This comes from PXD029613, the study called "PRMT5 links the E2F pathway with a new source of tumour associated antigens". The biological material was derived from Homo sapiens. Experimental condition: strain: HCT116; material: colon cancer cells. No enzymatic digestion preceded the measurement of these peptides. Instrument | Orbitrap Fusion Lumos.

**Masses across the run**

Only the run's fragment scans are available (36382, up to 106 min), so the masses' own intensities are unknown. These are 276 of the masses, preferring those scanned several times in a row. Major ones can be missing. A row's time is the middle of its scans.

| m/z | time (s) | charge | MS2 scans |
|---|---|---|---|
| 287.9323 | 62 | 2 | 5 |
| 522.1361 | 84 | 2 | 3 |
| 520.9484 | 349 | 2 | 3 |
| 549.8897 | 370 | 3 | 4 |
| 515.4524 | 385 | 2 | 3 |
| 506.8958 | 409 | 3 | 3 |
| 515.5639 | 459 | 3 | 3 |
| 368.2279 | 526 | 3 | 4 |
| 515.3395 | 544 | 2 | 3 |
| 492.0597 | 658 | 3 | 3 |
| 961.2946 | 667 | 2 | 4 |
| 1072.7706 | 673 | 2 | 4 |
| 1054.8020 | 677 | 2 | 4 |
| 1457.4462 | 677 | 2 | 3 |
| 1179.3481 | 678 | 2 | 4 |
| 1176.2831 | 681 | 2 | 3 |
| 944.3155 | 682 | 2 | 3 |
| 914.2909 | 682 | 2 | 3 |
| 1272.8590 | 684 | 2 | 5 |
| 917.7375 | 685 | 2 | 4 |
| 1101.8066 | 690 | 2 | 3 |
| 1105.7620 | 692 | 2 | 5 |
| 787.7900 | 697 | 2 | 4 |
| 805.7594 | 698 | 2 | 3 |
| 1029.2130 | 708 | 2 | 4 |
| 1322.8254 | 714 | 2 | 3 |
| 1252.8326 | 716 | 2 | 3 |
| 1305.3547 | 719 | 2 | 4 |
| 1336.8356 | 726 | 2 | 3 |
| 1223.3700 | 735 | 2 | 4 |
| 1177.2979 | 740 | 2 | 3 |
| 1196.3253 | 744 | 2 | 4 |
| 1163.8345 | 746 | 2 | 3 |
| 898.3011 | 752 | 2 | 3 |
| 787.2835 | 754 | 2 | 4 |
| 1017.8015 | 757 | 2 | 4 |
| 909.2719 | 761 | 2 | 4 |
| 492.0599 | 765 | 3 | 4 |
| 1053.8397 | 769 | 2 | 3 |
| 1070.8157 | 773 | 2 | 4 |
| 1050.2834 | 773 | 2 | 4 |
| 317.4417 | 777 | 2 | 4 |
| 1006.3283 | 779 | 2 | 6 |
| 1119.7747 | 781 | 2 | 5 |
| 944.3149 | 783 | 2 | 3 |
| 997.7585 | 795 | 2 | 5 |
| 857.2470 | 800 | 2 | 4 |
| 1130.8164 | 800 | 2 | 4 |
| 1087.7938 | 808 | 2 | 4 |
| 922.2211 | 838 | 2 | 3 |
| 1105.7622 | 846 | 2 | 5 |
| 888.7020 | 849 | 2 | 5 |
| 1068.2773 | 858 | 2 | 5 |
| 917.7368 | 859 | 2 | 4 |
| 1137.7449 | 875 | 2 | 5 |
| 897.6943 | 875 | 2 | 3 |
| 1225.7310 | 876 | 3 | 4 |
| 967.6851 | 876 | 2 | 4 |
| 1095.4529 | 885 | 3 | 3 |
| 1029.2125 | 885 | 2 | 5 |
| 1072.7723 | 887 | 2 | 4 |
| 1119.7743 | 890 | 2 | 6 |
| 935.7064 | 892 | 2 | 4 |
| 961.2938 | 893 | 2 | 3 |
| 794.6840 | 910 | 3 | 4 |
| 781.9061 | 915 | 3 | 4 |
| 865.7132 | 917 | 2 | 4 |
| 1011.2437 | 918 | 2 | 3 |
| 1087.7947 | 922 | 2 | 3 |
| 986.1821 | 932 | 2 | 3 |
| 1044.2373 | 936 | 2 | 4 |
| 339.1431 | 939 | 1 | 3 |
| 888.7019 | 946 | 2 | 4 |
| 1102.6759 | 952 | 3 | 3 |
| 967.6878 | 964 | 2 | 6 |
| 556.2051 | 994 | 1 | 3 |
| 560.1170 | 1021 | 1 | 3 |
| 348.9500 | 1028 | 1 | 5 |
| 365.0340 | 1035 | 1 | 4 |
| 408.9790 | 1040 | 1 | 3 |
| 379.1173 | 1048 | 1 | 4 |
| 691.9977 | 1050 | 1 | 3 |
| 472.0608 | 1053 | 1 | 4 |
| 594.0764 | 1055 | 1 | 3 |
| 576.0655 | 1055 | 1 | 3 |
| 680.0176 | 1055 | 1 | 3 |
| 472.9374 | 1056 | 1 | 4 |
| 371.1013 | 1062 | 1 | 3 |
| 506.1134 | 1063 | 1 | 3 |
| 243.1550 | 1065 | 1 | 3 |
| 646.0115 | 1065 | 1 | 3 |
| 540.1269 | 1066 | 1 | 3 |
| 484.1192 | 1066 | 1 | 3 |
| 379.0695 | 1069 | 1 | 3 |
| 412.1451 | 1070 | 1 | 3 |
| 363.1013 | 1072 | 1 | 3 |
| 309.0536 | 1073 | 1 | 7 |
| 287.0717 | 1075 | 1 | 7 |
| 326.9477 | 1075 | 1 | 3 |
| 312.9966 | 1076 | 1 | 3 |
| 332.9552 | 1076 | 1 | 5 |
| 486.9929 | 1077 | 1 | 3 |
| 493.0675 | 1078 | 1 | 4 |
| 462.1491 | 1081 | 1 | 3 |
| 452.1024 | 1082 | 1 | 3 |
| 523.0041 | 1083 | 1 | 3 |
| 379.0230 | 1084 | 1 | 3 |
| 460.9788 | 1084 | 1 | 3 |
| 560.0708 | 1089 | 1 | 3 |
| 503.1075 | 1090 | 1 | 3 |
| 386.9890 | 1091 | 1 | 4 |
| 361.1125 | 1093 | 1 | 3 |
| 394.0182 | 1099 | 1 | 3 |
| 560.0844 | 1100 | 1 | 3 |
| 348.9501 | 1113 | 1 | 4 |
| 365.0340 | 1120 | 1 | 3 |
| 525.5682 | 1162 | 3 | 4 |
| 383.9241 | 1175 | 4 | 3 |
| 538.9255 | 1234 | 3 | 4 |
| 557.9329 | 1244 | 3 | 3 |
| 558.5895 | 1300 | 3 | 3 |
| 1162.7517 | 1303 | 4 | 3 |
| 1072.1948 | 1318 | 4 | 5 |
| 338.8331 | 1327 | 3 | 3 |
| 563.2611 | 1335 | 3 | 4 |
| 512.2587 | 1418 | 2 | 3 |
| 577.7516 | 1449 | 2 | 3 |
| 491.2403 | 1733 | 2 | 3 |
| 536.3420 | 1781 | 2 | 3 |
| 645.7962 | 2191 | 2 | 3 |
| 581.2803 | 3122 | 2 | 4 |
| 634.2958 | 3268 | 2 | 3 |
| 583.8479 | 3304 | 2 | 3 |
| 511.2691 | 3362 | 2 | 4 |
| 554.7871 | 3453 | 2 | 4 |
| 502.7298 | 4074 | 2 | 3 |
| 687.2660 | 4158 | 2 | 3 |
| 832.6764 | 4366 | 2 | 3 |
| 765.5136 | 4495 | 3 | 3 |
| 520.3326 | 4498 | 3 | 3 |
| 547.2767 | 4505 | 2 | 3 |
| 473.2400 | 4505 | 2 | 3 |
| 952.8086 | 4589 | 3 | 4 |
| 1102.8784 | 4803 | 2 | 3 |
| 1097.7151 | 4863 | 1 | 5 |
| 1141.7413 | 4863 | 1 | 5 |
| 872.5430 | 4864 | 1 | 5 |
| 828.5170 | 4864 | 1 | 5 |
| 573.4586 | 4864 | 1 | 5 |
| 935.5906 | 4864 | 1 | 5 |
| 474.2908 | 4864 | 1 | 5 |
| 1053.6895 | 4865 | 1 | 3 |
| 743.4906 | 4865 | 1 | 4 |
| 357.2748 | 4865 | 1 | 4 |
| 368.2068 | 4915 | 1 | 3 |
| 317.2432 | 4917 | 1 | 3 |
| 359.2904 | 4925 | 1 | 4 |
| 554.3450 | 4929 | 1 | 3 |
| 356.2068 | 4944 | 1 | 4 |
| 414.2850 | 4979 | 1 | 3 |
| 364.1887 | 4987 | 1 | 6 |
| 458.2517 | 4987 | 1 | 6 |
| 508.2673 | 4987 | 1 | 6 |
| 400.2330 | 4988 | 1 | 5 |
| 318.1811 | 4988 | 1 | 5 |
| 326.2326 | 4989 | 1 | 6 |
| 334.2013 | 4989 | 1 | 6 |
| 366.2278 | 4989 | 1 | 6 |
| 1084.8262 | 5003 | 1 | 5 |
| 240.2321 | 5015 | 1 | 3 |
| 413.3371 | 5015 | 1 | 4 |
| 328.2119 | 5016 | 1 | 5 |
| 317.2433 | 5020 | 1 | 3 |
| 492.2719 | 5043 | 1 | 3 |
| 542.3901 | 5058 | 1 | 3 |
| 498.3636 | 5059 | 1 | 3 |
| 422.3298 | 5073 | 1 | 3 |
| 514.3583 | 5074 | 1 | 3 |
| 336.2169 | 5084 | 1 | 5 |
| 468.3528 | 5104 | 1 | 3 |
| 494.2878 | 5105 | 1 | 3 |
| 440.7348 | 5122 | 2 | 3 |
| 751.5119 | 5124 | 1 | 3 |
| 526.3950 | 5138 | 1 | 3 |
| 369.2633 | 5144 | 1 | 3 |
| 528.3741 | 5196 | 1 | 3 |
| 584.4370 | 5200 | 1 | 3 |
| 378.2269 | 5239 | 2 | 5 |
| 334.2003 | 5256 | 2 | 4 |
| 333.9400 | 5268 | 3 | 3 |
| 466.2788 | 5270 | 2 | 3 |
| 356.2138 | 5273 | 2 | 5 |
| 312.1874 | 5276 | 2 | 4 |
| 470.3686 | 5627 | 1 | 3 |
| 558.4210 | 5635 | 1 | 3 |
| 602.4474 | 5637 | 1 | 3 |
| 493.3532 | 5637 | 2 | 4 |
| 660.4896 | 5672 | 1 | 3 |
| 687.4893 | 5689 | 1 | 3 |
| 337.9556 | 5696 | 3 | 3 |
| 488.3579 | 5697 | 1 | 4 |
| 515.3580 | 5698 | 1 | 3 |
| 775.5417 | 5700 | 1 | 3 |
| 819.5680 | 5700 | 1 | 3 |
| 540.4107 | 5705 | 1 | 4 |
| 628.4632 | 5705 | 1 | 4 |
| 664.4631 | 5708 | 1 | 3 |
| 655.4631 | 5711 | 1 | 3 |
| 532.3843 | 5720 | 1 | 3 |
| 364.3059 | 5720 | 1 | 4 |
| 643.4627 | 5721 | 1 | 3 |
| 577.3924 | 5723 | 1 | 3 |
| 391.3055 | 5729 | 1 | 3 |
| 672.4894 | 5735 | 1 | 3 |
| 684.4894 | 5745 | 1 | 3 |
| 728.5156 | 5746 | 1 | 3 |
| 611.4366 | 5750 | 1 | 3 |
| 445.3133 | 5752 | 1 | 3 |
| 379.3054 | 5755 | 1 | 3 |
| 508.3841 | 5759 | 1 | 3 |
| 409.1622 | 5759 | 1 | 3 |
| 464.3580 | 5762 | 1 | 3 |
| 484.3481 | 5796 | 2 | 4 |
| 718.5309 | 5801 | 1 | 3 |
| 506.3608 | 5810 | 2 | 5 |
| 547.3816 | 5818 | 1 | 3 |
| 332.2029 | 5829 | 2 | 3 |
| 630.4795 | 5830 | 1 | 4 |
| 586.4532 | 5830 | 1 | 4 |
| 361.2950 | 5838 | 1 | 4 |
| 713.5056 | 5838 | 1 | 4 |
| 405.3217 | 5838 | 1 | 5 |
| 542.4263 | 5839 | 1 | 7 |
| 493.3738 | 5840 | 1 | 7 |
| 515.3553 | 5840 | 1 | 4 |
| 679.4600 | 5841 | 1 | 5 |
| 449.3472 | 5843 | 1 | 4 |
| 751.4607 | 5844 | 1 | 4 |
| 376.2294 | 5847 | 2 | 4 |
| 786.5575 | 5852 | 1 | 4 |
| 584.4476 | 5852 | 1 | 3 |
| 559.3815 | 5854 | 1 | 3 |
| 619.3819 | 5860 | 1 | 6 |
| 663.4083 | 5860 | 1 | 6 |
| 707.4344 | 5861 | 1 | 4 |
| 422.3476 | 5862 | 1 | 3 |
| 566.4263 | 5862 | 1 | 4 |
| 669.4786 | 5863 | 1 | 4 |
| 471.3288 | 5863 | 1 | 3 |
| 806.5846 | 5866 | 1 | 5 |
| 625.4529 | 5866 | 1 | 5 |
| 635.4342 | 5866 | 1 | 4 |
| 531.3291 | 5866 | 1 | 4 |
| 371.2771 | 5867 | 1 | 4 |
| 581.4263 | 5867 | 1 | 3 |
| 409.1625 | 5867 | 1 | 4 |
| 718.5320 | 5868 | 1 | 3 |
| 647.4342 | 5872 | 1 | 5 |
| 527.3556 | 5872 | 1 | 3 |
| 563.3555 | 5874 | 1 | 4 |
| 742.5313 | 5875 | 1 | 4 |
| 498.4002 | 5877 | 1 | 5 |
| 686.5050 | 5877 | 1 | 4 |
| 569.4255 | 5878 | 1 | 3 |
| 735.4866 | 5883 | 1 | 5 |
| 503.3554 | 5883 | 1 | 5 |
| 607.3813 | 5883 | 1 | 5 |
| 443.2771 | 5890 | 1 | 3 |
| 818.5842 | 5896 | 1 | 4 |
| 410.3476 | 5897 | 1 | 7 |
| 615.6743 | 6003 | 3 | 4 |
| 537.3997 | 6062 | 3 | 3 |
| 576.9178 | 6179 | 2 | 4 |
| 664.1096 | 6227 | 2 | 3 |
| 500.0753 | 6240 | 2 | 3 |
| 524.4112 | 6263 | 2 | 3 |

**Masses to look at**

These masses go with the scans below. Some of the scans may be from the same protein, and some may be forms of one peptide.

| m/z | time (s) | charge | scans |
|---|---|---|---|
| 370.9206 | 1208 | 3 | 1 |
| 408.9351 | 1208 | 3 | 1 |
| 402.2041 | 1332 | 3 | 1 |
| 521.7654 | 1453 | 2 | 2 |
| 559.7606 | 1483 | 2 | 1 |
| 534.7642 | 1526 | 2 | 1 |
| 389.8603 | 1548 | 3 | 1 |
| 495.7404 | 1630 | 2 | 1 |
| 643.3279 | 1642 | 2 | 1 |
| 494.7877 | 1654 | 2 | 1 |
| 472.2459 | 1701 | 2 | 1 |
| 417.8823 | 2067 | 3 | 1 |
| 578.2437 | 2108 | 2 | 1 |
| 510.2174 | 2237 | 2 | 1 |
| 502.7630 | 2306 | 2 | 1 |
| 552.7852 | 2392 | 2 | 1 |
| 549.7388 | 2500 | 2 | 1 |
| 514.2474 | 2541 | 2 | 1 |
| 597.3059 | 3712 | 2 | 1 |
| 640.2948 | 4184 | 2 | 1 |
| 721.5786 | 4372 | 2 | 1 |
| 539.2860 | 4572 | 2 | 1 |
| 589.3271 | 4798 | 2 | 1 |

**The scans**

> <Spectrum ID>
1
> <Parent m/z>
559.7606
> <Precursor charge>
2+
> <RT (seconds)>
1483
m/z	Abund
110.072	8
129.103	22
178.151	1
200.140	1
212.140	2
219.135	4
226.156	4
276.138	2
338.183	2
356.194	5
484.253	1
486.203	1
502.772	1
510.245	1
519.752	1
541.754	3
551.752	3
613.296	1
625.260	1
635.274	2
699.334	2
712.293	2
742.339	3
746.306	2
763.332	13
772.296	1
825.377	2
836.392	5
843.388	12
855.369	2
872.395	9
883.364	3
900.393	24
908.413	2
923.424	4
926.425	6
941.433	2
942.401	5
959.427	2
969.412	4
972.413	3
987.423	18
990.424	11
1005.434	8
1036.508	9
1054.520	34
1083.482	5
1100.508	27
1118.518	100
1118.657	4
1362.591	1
Peak labels:
219.135 y2
356.194 y3
484.253 y4
613.296 y5
742.339 y6
843.388 y7
990.424 y8
276.138 b2
635.274 b5
763.332 b6
900.393 b7
987.423 b8
338.183 y3-H2O
825.377 y7-H2O
926.425 y8-CH4SO
972.413 y8-H2O
212.140 b2-CH4SO
699.334 b6-CH4SO
746.306 b6-NH3
836.392 b7-CH4SO
883.364 b7-NH3
923.424 b8-CH4SO
969.412 b8-H2O
872.395 a7
959.427 a8
1118.518 parent
110.072 imm H
Top hit: KM(ox)TEEQHSL
Match probability: 99%
Lower-ranked matches: none in contention
From: Intraflagellar transport protein 74 homolog (IFT74, Q96LB3)

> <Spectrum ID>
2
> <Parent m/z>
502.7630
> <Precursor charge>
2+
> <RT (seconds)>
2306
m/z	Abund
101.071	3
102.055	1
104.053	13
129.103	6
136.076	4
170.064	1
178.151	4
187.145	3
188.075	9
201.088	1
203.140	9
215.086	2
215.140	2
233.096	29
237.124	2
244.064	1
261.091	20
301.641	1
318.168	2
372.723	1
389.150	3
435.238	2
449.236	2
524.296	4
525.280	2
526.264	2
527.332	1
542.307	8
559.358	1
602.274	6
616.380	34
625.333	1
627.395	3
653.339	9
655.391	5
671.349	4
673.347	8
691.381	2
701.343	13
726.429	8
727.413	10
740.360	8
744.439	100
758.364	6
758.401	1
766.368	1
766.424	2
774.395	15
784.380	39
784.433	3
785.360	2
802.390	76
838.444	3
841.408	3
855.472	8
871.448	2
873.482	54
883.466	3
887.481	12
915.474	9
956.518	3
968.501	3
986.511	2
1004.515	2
Peak labels:
203.140 y2
559.358 y5
616.380 y6
744.439 y7
372.723 y7++
873.482 y8
261.091 b2
389.150 b3
602.274 b5
301.641 b5++
701.343 b6
802.390 b7
915.474 b8
726.429 y7-H2O
727.413 y7-NH3
855.472 y8-H2O
784.380 b7-H2O
785.360 b7-NH3
449.236 b8-H2O++
233.096 a2
673.347 a6
774.395 a7
887.481 a8
187.145 int(TI-CO)
215.140 int(TI)
101.071 imm Q
102.055 imm E
104.053 imm M
Top hit: MEQGRVTIA
Match probability: 99%
Lower-ranked matches: none in contention
From: DNA replication licensing factor MCM3 (MCM3, P25205)

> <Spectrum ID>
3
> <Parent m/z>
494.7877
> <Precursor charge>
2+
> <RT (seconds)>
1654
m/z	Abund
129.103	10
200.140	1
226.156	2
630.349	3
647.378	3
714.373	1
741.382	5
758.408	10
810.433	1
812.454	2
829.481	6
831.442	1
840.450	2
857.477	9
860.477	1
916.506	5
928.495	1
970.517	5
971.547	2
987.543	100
Peak labels:
860.477 y7
630.349 b5
758.408 b6
857.477 b7
741.382 b6-NH3
840.450 b7-NH3
829.481 a7
Top hit: KNHLHQVL
Match probability: 99%
Lower-ranked matches: none in contention
From: Dynein regulatory complex protein 10 (IQCD, Q96DY2)

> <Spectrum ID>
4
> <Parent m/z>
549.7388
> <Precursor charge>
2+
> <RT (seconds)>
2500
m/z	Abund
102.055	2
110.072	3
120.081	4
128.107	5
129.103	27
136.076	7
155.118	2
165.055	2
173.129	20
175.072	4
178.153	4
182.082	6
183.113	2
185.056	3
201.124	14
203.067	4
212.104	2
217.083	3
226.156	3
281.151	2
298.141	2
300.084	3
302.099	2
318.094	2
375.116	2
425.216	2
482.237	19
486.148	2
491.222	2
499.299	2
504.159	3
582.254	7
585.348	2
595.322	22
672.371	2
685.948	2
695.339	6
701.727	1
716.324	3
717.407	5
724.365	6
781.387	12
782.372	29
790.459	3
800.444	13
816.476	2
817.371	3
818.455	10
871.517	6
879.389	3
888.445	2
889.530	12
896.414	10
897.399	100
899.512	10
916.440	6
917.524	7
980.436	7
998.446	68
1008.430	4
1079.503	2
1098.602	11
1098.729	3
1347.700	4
Peak labels:
182.082 y1
425.216 y3
482.237 y4
595.322 y5
724.365 y6
781.387 y7
896.414 y8
203.067 b2
318.094 b3
375.116 b4
504.159 b5
879.389 y8-NH3
185.056 b2-H2O
300.084 b3-H2O
486.148 b5-H2O
175.072 a2
302.099 int(DGE)
102.055 imm E
136.076 imm Y
Top hit: DSDGELGSRY
Match probability: 99%
Lower-ranked matches: none in contention
From: Protein FAM219B (FAM219B, Q5XKK7)

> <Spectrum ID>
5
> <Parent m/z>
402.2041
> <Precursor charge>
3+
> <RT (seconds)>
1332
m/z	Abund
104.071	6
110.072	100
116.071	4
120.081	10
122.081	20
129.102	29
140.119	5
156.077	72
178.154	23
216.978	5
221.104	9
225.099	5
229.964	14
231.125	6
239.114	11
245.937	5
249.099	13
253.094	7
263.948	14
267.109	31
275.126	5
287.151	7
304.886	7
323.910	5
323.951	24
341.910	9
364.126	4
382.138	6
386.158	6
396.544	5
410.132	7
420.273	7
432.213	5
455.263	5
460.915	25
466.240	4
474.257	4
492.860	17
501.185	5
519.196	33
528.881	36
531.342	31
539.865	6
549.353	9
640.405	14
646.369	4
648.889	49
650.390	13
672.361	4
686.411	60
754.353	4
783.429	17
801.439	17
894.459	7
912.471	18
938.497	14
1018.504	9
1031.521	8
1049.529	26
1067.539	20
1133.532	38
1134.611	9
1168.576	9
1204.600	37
Peak labels:
156.077 y1
686.411 y5
801.439 y6
938.497 y7
1067.539 y8
267.109 b2
519.196 b4
1049.529 b8
783.429 y6-H2O
249.099 b2-H2O
386.158 b3-H2O
501.185 b4-H2O
1031.521 b8-H2O
239.114 a2
1204.600 parent
225.099 int(HD-CO)
253.094 int(HD)
364.126 int(EHD-H2O)
382.138 int(EHD)
531.342 int(FRVK)
110.072 imm H
120.081 imm F
Top hit: HEHDFRVKH
Match probability: 99%
Lower-ranked matches: none in contention
From: Exocyst complex component 7 (EXOC7, Q9UPT5)

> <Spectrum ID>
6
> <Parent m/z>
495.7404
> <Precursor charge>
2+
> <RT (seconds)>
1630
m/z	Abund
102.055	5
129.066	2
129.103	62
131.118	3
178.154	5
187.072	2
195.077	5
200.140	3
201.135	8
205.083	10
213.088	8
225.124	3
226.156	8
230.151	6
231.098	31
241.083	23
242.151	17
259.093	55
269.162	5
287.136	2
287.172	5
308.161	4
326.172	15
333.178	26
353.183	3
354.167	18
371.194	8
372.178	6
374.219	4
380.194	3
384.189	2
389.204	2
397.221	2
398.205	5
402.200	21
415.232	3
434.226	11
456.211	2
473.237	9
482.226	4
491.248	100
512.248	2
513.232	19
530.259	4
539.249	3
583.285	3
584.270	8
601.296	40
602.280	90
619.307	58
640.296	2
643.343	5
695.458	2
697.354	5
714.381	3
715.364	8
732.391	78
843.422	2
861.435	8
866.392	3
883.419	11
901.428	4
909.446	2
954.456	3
Peak labels:
205.083 y2
333.178 y3
434.226 y4
491.248 y5
619.307 y6
732.391 y7
861.435 y8
259.093 b2
372.178 b3
901.428 b8
187.072 y2-H2O
473.237 y5-H2O
601.296 y6-H2O
602.280 y6-NH3
714.381 y7-H2O
715.364 y7-NH3
843.422 y8-H2O
241.083 b2-H2O
354.167 b3-H2O
482.226 b4-H2O
539.249 b5-H2O
640.296 b6-H2O
883.419 b8-H2O
102.055 a1
231.098 a2
230.151 int(TK)
242.151 int(IQ)
269.162 int(GTK-H2O)
287.136 int(QGT)
287.172 int(GTK)
353.183 int(EIQ-H2O)
371.194 int(EIQ)
402.200 int(GTKD)
415.232 int(QGTK)
Top hit: EEIQGTKDA
Match probability: 99%
Lower-ranked matches: none in contention
From: Palladin (PALLD, Q8WX93)

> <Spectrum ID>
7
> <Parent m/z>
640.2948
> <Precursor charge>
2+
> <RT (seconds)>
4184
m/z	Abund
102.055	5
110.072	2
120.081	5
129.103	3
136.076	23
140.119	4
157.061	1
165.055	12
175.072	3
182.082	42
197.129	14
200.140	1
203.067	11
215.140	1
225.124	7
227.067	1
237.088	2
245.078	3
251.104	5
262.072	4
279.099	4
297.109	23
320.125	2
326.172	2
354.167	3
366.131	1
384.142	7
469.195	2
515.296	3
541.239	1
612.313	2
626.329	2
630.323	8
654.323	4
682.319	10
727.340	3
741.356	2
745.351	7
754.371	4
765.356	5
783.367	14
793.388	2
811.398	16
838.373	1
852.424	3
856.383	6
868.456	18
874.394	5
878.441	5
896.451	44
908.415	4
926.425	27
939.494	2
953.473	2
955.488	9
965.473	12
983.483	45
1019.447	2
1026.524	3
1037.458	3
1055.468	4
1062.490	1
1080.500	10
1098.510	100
Peak labels:
182.082 y1
297.109 y2
384.142 y3
754.371 y6
811.398 y7
926.425 y8
1055.468 y9
225.124 b2
354.167 b3
469.195 b4
682.319 b6
783.367 b7
896.451 b8
983.483 b9
1098.510 b10
279.099 y2-H2O
366.131 y3-H2O
793.388 y7-H2O
908.415 y8-H2O
1037.458 y9-H2O
765.356 b7-H2O
878.441 b8-H2O
965.473 b9-H2O
1080.500 b10-H2O
197.129 a2
326.172 a3
654.323 a6
868.456 a8
955.488 a9
175.072 int(SD-CO)
203.067 int(SD)
215.140 int(TL)
227.067 int(ED-H2O)
245.078 int(ED)
102.055 imm E
136.076 imm Y
Top hit: (pyro)-QLEDGRTLSDY
Match probability: 99%
Lower-ranked matches: none in contention
From: Ubiquitin-ribosomal protein eL40 fusion protein (UBA52, P62987) (or a close relative)

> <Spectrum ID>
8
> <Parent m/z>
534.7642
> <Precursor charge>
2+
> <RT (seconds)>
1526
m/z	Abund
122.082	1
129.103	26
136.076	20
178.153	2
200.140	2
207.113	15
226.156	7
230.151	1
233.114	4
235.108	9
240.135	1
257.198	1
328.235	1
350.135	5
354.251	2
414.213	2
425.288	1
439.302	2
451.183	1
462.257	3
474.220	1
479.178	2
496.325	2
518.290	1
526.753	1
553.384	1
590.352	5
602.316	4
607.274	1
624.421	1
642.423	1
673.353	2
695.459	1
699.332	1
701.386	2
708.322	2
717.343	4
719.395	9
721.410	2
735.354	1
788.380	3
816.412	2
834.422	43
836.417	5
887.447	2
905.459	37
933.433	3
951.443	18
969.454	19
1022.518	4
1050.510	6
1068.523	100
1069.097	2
Peak labels:
233.114 y2
462.257 y4
590.352 y5
719.395 y6
834.422 y7
905.459 y8
235.108 b2
350.135 b3
479.178 b4
607.274 b5
708.322 b6
836.417 b7
951.443 b8
701.386 y6-H2O
816.412 y7-H2O
887.447 y8-H2O
933.433 b8-H2O
207.113 a2
451.183 a4
1068.523 parent
230.151 int(KT)
474.220 int(DEKT)
136.076 imm Y
Top hit: YADEKTKDV
Match probability: 99%
Lower-ranked matches: none in contention
From: A-kinase anchor protein 12 (AKAP12, Q02952)

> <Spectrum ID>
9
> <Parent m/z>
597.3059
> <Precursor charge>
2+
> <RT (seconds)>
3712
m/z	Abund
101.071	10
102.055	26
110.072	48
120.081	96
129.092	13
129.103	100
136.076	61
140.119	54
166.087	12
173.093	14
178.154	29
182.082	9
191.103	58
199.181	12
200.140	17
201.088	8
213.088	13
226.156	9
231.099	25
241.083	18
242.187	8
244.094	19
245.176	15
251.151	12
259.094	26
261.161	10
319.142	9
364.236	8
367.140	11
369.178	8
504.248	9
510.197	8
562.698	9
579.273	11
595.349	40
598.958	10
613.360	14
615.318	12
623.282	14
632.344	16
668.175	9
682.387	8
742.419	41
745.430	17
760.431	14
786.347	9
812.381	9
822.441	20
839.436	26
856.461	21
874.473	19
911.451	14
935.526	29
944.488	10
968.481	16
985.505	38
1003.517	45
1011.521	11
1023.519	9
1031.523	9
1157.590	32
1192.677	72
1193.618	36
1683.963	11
Peak labels:
191.103 y2
822.441 y7
935.526 y8
259.094 b2
613.360 b5
760.431 b6
874.473 b7
1003.517 b8
173.093 y2-H2O
241.083 b2-H2O
595.349 b5-H2O
742.419 b6-H2O
856.461 b7-H2O
985.505 b8-H2O
102.055 a1
231.099 a2
1193.618 parent
504.248 int(LFNE)
120.081 imm F
Top hit: EELKLFNETA
Match probability: 99%
Lower-ranked matches: none in contention
From: Small kinetochore-associated protein (KNSTRN, Q9Y448)

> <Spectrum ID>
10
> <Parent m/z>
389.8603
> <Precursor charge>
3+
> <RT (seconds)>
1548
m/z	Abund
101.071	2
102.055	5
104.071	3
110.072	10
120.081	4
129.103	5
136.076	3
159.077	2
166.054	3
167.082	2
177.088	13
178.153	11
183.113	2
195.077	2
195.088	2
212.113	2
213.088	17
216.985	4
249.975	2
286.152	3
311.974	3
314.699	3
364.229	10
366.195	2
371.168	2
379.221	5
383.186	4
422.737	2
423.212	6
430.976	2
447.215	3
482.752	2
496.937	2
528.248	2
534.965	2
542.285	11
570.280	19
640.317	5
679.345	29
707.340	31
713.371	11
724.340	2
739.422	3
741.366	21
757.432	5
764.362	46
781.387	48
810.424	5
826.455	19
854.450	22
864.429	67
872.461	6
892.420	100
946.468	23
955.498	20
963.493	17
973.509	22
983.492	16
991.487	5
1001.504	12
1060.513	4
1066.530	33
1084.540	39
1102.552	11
Peak labels:
177.088 y2
286.152 b2
423.212 b3
570.280 b4
707.340 b5
764.362 b6
892.420 b7
991.487 b8
159.077 y2-H2O
1060.513 b9-H2O
542.285 a4
679.345 a5
864.429 a7
963.493 a8
101.071 imm Q
102.055 imm E
110.072 imm H
120.081 imm F
Top hit: REHFHGQVSA
Match probability: 99%
Lower-ranked matches: none in contention
From: Ras-related protein Rab-36 (RAB36, O95755)

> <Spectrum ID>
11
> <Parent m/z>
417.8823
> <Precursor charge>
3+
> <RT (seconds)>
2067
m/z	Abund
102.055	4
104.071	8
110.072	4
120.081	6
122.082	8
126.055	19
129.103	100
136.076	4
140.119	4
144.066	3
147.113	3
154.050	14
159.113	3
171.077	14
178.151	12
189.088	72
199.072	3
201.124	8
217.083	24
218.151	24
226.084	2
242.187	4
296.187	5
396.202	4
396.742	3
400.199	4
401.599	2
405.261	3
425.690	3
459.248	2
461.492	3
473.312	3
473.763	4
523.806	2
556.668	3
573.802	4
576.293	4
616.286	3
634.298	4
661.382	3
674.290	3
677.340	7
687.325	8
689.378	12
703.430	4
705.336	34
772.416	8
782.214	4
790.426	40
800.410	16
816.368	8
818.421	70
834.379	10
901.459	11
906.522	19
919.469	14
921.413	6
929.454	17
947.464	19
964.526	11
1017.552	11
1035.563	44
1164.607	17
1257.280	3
Peak labels:
218.151 y2
473.312 y5
396.742 y7++
906.522 y8
1035.563 y9
1164.607 y10
217.083 b2
425.690 b7++
921.413 b8
201.124 y2-NH3
1017.552 y9-H2O
573.802 y10-H2O++
199.072 b2-H2O
189.088 a2
102.055 imm E
136.076 imm Y
Top hit: SEENYRAAIKA
Match probability: 99%
Lower-ranked matches: none in contention
From: Outer dynein arm-docking complex subunit 2 (ODAD2, Q5T2S8)

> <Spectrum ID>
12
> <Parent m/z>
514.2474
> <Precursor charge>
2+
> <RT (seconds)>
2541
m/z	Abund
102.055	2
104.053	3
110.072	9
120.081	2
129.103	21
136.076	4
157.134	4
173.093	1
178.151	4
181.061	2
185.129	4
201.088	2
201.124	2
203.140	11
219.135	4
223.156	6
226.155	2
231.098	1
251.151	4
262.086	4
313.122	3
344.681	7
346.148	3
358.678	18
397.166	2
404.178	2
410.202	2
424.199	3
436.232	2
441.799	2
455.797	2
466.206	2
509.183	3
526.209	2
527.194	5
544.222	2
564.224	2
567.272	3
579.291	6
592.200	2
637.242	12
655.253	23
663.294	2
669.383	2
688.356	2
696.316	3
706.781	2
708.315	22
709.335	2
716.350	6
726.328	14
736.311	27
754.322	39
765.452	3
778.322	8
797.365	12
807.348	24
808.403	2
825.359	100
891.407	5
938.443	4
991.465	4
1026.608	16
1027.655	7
Peak labels:
203.140 y2
527.194 b4
655.253 b5
754.322 b6
825.359 b7
938.443 b8
185.129 y2-H2O
509.183 b4-H2O
637.242 b5-H2O
736.311 b6-H2O
807.348 b7-H2O
404.178 b7-H2O++
102.055 a1
231.098 a2
726.328 a6
797.365 a7
397.166 int(MHQ)
436.232 int(HQVA)
526.209 int(EMHQ)
104.053 imm M
110.072 imm H
Top hit: EEMHQVAIA
Match probability: 99%
Lower-ranked matches: none in contention
From: Nuclear pore complex protein Nup85 (NUP85, Q9BW27)

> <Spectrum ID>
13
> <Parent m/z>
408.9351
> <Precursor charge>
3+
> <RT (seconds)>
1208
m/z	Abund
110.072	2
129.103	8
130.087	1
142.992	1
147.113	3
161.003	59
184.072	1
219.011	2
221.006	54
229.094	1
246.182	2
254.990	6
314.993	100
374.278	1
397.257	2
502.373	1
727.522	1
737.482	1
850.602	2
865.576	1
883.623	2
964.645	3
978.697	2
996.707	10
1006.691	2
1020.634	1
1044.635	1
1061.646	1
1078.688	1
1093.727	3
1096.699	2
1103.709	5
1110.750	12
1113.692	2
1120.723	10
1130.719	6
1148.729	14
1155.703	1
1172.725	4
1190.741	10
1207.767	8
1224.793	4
Peak labels:
147.113 y1
246.182 y2
374.278 y3
502.373 y4
727.522 y6
883.623 y7
996.707 y8
1110.750 y9
229.094 b2
1078.688 b9
129.103 y1-H2O
130.087 y1-NH3
1093.727 y9-NH3
1224.793 parent
Top hit: NNLRPKKKVK
Match probability: 90%
Lower-ranked matches: none in contention
From: Ubiquitin-ribosomal protein eL40 fusion protein (UBA52, P62987)

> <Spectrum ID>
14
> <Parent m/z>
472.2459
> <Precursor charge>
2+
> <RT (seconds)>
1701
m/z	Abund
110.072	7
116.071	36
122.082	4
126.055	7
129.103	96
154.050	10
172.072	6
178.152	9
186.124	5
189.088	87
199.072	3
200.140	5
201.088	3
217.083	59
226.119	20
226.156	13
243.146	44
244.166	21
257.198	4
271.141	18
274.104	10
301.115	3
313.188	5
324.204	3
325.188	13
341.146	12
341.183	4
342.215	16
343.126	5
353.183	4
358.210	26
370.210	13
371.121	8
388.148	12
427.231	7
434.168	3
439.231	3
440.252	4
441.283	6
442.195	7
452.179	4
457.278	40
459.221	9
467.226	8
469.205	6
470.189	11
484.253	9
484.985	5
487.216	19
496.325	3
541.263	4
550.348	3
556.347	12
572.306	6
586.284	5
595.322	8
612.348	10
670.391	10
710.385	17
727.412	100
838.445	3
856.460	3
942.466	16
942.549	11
Peak labels:
116.071 y1
244.166 y2
358.210 y3
457.278 y4
556.347 y5
670.391 y6
727.412 y7
856.460 y8
217.083 b2
274.104 b3
388.148 b4
487.216 b5
586.284 b6
226.156 y2-H2O
341.183 y3-NH3
440.252 y4-NH3
710.385 y7-NH3
838.445 y8-H2O
199.072 b2-H2O
371.121 b4-NH3
469.205 b5-H2O
470.189 b5-NH3
189.088 a2
459.221 a5
172.072 int(GN)
243.146 int(NK)
271.141 int(GNV)
301.115 int(EGN)
313.188 int(NVV)
342.215 int(VNK)
370.210 int(GNVV)
427.231 int(NVVN)
441.283 int(VVNK)
Top hit: SEGNVVNKP
Match probability: 99%
Lower-ranked matches: none in contention
From: GTP-binding protein 1 (GTPBP1, O00178)

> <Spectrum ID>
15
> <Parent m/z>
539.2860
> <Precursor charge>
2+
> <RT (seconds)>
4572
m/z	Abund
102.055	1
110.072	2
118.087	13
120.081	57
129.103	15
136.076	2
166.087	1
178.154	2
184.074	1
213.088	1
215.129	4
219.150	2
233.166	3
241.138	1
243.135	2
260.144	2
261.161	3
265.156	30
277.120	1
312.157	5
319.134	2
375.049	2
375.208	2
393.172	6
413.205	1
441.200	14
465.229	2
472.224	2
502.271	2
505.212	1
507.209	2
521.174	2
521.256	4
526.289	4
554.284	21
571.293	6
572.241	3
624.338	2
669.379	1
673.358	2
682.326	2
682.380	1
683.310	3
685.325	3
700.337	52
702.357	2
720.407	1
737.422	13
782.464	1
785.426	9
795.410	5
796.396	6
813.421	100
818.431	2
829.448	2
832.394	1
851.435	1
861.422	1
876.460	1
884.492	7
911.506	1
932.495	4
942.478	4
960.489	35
Peak labels:
118.087 y1
265.156 y2
818.431 y7
260.144 b2
472.224 b4
571.293 b5
700.337 b6
813.421 b7
960.489 b8
682.326 b6-H2O
683.310 b6-NH3
795.410 b7-H2O
796.396 b7-NH3
942.478 b8-H2O
785.426 a7
932.495 a8
213.088 int(PD)
233.166 int(LF-CO)
243.135 int(EL)
261.161 int(LF)
312.157 int(PDV)
441.200 int(PDVE)
554.284 int(PDVEL)
102.055 imm E
120.081 imm F
Top hit: KMPDVELFV
Match probability: 99%
Lower-ranked matches: none in contention
From: Protein O-glucosyltransferase 2 (POGLUT2, Q6UW63)

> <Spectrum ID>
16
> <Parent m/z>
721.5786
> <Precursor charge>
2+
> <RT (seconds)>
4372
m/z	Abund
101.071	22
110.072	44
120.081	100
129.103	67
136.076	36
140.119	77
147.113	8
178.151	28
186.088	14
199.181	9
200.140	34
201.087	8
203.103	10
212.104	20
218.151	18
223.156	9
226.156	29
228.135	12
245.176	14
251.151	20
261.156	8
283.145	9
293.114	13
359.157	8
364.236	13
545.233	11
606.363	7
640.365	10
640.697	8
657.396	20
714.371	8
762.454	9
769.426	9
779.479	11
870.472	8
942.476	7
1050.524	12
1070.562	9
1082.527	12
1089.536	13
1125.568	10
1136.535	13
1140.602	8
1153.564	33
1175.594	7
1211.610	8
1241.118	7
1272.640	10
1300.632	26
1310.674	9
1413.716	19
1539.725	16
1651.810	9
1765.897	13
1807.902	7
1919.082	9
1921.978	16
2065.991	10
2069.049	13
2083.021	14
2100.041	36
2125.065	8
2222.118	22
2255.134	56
Peak labels: none made
Top hit: no reliable match

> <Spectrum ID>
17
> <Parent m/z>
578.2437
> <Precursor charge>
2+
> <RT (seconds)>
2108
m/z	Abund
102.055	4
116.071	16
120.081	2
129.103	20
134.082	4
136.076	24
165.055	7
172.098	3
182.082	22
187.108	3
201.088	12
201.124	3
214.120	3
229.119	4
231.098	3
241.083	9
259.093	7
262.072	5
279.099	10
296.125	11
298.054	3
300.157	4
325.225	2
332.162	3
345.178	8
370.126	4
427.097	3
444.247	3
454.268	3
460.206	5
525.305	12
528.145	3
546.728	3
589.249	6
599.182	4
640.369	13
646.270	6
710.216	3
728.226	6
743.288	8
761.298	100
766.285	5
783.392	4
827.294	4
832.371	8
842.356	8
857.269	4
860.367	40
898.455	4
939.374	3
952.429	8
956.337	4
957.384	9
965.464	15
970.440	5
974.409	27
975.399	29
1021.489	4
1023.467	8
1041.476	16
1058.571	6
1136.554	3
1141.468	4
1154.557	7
Peak labels:
182.082 y1
296.125 y2
345.178 b3
460.206 b4
589.249 b5
646.270 b6
761.298 b7
860.367 b8
974.409 b9
279.099 y2-NH3
743.288 b7-H2O
842.356 b8-H2O
957.384 b9-NH3
832.371 a8
214.120 int(VN)
102.055 imm E
136.076 imm Y
Top hit: KTDDEGDVNY
Match probability: 99%
Lower-ranked matches: none in contention
From: Outer dynein arm-docking complex subunit 2 (ODAD2, Q5T2S8)

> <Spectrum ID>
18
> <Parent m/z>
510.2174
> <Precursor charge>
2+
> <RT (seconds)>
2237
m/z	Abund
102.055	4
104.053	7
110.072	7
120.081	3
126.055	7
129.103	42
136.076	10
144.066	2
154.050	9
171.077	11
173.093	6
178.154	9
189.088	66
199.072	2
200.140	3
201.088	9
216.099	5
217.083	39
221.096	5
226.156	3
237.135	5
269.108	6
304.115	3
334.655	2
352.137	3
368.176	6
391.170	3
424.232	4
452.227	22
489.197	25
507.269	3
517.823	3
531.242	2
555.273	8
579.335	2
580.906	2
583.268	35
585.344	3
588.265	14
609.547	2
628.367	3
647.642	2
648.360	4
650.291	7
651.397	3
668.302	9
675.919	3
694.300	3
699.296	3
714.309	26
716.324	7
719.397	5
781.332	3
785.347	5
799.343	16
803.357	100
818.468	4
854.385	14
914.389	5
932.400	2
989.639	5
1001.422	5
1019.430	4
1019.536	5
Peak labels:
221.096 y2
352.137 y3
489.197 y4
588.265 y5
716.324 y6
803.357 y7
932.400 y8
217.083 b2
304.115 b3
531.242 b5
668.302 b6
334.655 b6++
799.343 b7
699.296 y6-NH3
785.347 y7-H2O
914.389 y8-H2O
199.072 b2-H2O
650.291 b6-H2O
781.332 b7-H2O
391.170 b7-H2O++
189.088 a2
1019.430 parent
216.099 int(SQ)
237.135 int(VH)
269.108 int(HM)
368.176 int(VHM)
452.227 int(SQVH)
102.055 imm E
104.053 imm M
110.072 imm H
Top hit: SESQVHMMA
Match probability: 99%
Lower-ranked matches: none in contention
From: A-kinase anchor protein 12 (AKAP12, Q02952)

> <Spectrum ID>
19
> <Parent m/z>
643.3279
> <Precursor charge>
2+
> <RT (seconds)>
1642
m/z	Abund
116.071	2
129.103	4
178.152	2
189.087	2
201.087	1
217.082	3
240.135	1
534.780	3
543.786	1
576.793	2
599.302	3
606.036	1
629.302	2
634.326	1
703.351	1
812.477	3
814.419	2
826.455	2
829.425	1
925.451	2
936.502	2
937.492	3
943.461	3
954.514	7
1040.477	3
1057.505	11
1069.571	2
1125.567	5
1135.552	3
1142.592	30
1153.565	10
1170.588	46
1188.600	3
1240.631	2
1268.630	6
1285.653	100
Peak labels:
116.071 y1
1069.571 y9
217.082 b2
629.302 b5
814.419 b7
943.461 b8
1057.505 b9
1170.588 b10
925.451 b8-H2O
1040.477 b9-NH3
1153.565 b10-NH3
576.793 b10-H2O++
189.087 a2
1142.592 a10
634.326 parent-H2O++
1285.653 parent
Top hit: SEQQRGKENLP
Match probability: 99%
Lower-ranked matches: none in contention
From: Phosphatidylinositol-3,5-bisphosphate 3-phosphatase MTMR2 (MTMR2, Q13614)

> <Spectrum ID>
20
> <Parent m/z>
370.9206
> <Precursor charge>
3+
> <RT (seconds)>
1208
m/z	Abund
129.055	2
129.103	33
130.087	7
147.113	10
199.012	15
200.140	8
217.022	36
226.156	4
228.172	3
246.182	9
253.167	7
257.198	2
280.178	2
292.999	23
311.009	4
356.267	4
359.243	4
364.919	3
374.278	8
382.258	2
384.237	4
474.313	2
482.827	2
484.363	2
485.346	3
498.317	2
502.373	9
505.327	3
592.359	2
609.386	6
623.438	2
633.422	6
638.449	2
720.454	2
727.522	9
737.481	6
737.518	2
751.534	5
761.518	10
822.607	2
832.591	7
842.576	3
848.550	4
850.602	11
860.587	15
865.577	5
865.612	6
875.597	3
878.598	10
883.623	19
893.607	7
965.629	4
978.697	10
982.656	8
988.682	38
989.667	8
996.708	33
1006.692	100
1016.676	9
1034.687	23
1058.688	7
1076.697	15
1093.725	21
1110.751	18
Relative to scan 13, this peptide measures about 114.04 Da lighter. Recurring here: scan 13's y1, y2, y3, y4, y6, y7 and y8.
Peak labels:
147.113 y1
246.182 y2
374.278 y3
502.373 y4
727.522 y6
883.623 y7
996.708 y8
384.237 b3
609.386 b5
737.481 b6
865.577 b7
482.827 b8++
129.103 y1-H2O
130.087 y1-NH3
228.172 y2-H2O
356.267 y3-H2O
484.363 y4-H2O
485.346 y4-NH3
592.359 b5-NH3
720.454 b6-NH3
848.550 b7-NH3
474.313 b8-NH3++
200.140 a2
364.919 parent-H2O+++
1110.751 parent
382.258 int(RPK)
Top hit: NLRPKKKVK
Match probability: 99%
Lower-ranked matches: none in contention
From: Ubiquitin-ribosomal protein eL40 fusion protein (UBA52, P62987)

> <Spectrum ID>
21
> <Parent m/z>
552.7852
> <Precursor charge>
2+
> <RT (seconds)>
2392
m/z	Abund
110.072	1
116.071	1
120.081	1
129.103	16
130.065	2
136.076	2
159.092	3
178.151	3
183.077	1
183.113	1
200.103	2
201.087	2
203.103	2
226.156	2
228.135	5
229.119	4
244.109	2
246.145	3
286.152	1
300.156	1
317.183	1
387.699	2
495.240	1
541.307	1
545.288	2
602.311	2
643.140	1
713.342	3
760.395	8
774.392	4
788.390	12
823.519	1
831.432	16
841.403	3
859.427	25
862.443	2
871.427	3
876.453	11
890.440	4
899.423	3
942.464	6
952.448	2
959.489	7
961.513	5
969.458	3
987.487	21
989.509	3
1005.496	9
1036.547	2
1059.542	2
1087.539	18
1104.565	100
Peak labels:
246.145 y2
317.183 y3
286.152 b2
545.288 b4
602.311 b5
788.390 b6
859.427 b7
987.487 b8
228.135 y2-H2O
229.119 y2-NH3
300.156 y3-NH3
760.395 a6
831.432 a7
959.489 a8
1104.565 parent
159.092 imm W
Top hit: REKMGWAQV
Match probability: 99%
Lower-ranked matches: none in contention
From: Zinc finger CCHC domain-containing protein 3 (ZCCHC3, Q9NUD5)

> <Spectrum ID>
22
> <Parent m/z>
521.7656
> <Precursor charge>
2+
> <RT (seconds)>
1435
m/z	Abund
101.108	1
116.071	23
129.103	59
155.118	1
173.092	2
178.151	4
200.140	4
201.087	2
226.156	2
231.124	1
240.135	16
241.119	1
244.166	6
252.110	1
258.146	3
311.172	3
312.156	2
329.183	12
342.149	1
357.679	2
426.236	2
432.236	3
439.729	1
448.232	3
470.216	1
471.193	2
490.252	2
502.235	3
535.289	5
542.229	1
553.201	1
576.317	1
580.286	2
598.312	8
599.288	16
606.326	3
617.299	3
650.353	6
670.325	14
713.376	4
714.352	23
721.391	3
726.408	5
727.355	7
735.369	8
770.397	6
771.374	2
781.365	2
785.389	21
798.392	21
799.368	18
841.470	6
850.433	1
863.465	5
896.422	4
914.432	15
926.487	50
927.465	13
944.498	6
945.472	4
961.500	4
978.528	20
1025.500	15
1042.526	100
Peak labels:
116.071 y1
244.166 y2
617.299 y5
714.352 y6
357.679 y6++
785.389 y7
914.432 y8
258.146 b2
329.183 b3
426.236 b4
670.325 b6
799.368 b7
927.465 b8
226.156 y2-H2O
502.235 y4-H2O
252.110 y4-NH3++
599.288 y5-H2O
650.353 y6-CH4SO
721.391 y7-CH4SO
850.433 y8-CH4SO
896.422 y8-H2O
240.135 b2-H2O
241.119 b2-NH3
311.172 b3-H2O
312.156 b3-NH3
606.326 b6-CH4SO
735.369 b7-CH4SO
863.465 b8-CH4SO
101.108 a1
771.374 a7
1042.526 parent
342.149 int(PPM(ox))
471.193 int(PPM(ox)E)
Top hit: KEAPPM(ox)EKP
Match probability: 99%
Lower-ranked matches: none in contention
From: Small ribosomal subunit protein uS19 (RPS15, P62841)

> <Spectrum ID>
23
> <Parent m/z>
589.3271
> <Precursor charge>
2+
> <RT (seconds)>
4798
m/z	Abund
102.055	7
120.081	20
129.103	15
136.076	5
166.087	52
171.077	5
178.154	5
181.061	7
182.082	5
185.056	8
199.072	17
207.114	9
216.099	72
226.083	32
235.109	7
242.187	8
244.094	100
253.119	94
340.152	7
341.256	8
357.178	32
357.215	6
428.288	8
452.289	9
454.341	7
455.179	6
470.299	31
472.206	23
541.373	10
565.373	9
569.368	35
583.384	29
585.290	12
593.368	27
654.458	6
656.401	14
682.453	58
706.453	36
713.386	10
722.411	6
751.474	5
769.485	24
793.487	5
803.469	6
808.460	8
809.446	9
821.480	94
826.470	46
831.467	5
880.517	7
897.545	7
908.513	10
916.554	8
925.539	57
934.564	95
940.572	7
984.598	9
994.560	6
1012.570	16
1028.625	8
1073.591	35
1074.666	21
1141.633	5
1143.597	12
Peak labels:
166.087 y1
253.119 y2
593.368 y5
706.453 y6
821.480 y7
934.564 y8
244.094 b2
357.178 b3
472.206 b4
585.290 b5
713.386 b6
826.470 b7
925.539 b8
1012.570 b9
235.109 y2-H2O
803.469 y7-H2O
916.554 y8-H2O
226.083 b2-H2O
340.152 b3-NH3
455.179 b4-NH3
808.460 b7-H2O
809.446 b7-NH3
908.513 b8-NH3
994.560 b9-H2O
216.099 a2
897.545 a8
242.187 int(LK)
341.256 int(KLV)
357.215 int(DLK)
428.288 int(KLVS)
454.341 int(LKLV)
470.299 int(LDLK)
102.055 imm E
120.081 imm F
Top hit: NELDLKLVSF
Match probability: 99%
Lower-ranked matches: none in contention
From: Golgi SNAP receptor complex member 1 (GOSR1, O95249)

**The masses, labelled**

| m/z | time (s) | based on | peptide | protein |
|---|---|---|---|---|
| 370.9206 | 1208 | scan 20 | NLRPKKKVK | UBA52 |
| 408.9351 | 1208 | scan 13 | NNLRPKKKVK | UBA52 |
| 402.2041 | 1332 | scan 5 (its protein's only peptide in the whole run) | HEHDFRVKH | EXOC7 (rests on one peptide) |
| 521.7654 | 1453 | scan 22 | KEAPPM(ox)EKP | RPS15 |
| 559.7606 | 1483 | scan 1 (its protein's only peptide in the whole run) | KM(ox)TEEQHSL | IFT74 (rests on one peptide) |
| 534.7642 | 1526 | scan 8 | YADEKTKDV | AKAP12 |
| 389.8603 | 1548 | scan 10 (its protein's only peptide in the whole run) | REHFHGQVSA | RAB36 (rests on one peptide) |
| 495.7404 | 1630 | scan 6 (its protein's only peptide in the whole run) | EEIQGTKDA | PALLD (rests on one peptide) |
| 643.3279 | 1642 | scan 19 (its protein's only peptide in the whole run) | SEQQRGKENLP | MTMR2 (rests on one peptide) |
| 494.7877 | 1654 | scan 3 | KNHLHQVL | IQCD |
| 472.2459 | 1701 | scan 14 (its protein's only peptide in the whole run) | SEGNVVNKP | GTPBP1 (rests on one peptide) |
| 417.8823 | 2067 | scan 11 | SEENYRAAIKA | ODAD2 |
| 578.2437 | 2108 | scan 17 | KTDDEGDVNY | ODAD2 |
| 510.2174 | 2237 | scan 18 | SESQVHMMA | AKAP12 |
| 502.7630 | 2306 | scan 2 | MEQGRVTIA | MCM3 |
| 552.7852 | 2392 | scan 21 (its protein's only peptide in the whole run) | REKMGWAQV | ZCCHC3 (rests on one peptide) |
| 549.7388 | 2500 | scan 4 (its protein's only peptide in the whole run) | DSDGELGSRY | FAM219B (rests on one peptide) |
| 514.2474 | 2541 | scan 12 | EEMHQVAIA | NUP85 |
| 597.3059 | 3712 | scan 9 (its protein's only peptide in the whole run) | EELKLFNETA | KNSTRN (rests on one peptide) |
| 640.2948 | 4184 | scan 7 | (pyro)-QLEDGRTLSDY | UBA52 (or a close relative) |
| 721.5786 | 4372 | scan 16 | unlabelled | - |
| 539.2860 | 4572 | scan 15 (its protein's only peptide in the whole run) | KMPDVELFV | POGLUT2 (rests on one peptide) |
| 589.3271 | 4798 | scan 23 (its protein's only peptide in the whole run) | NELDLKLVSF | GOSR1 (rests on one peptide) |

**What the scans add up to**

- Scans 7, 13 and 20: 3 peptides of Ubiquitin-ribosomal protein eL40 fusion protein (UBA52, P62987). These scans cover residues 49-59 and 119-128 of its 128 residues. 1 of the peptides could also come from a close relative.
- Scans 8 and 18: 2 peptides of A-kinase anchor protein 12 (AKAP12, Q02952). These scans cover residues 885-893 and 1270-1278 of its 1782 residues.
- Scans 11 and 17: 2 peptides of Outer dynein arm-docking complex subunit 2 (ODAD2, Q5T2S8). These scans cover residues 275-284 and 661-671 of its 1044 residues.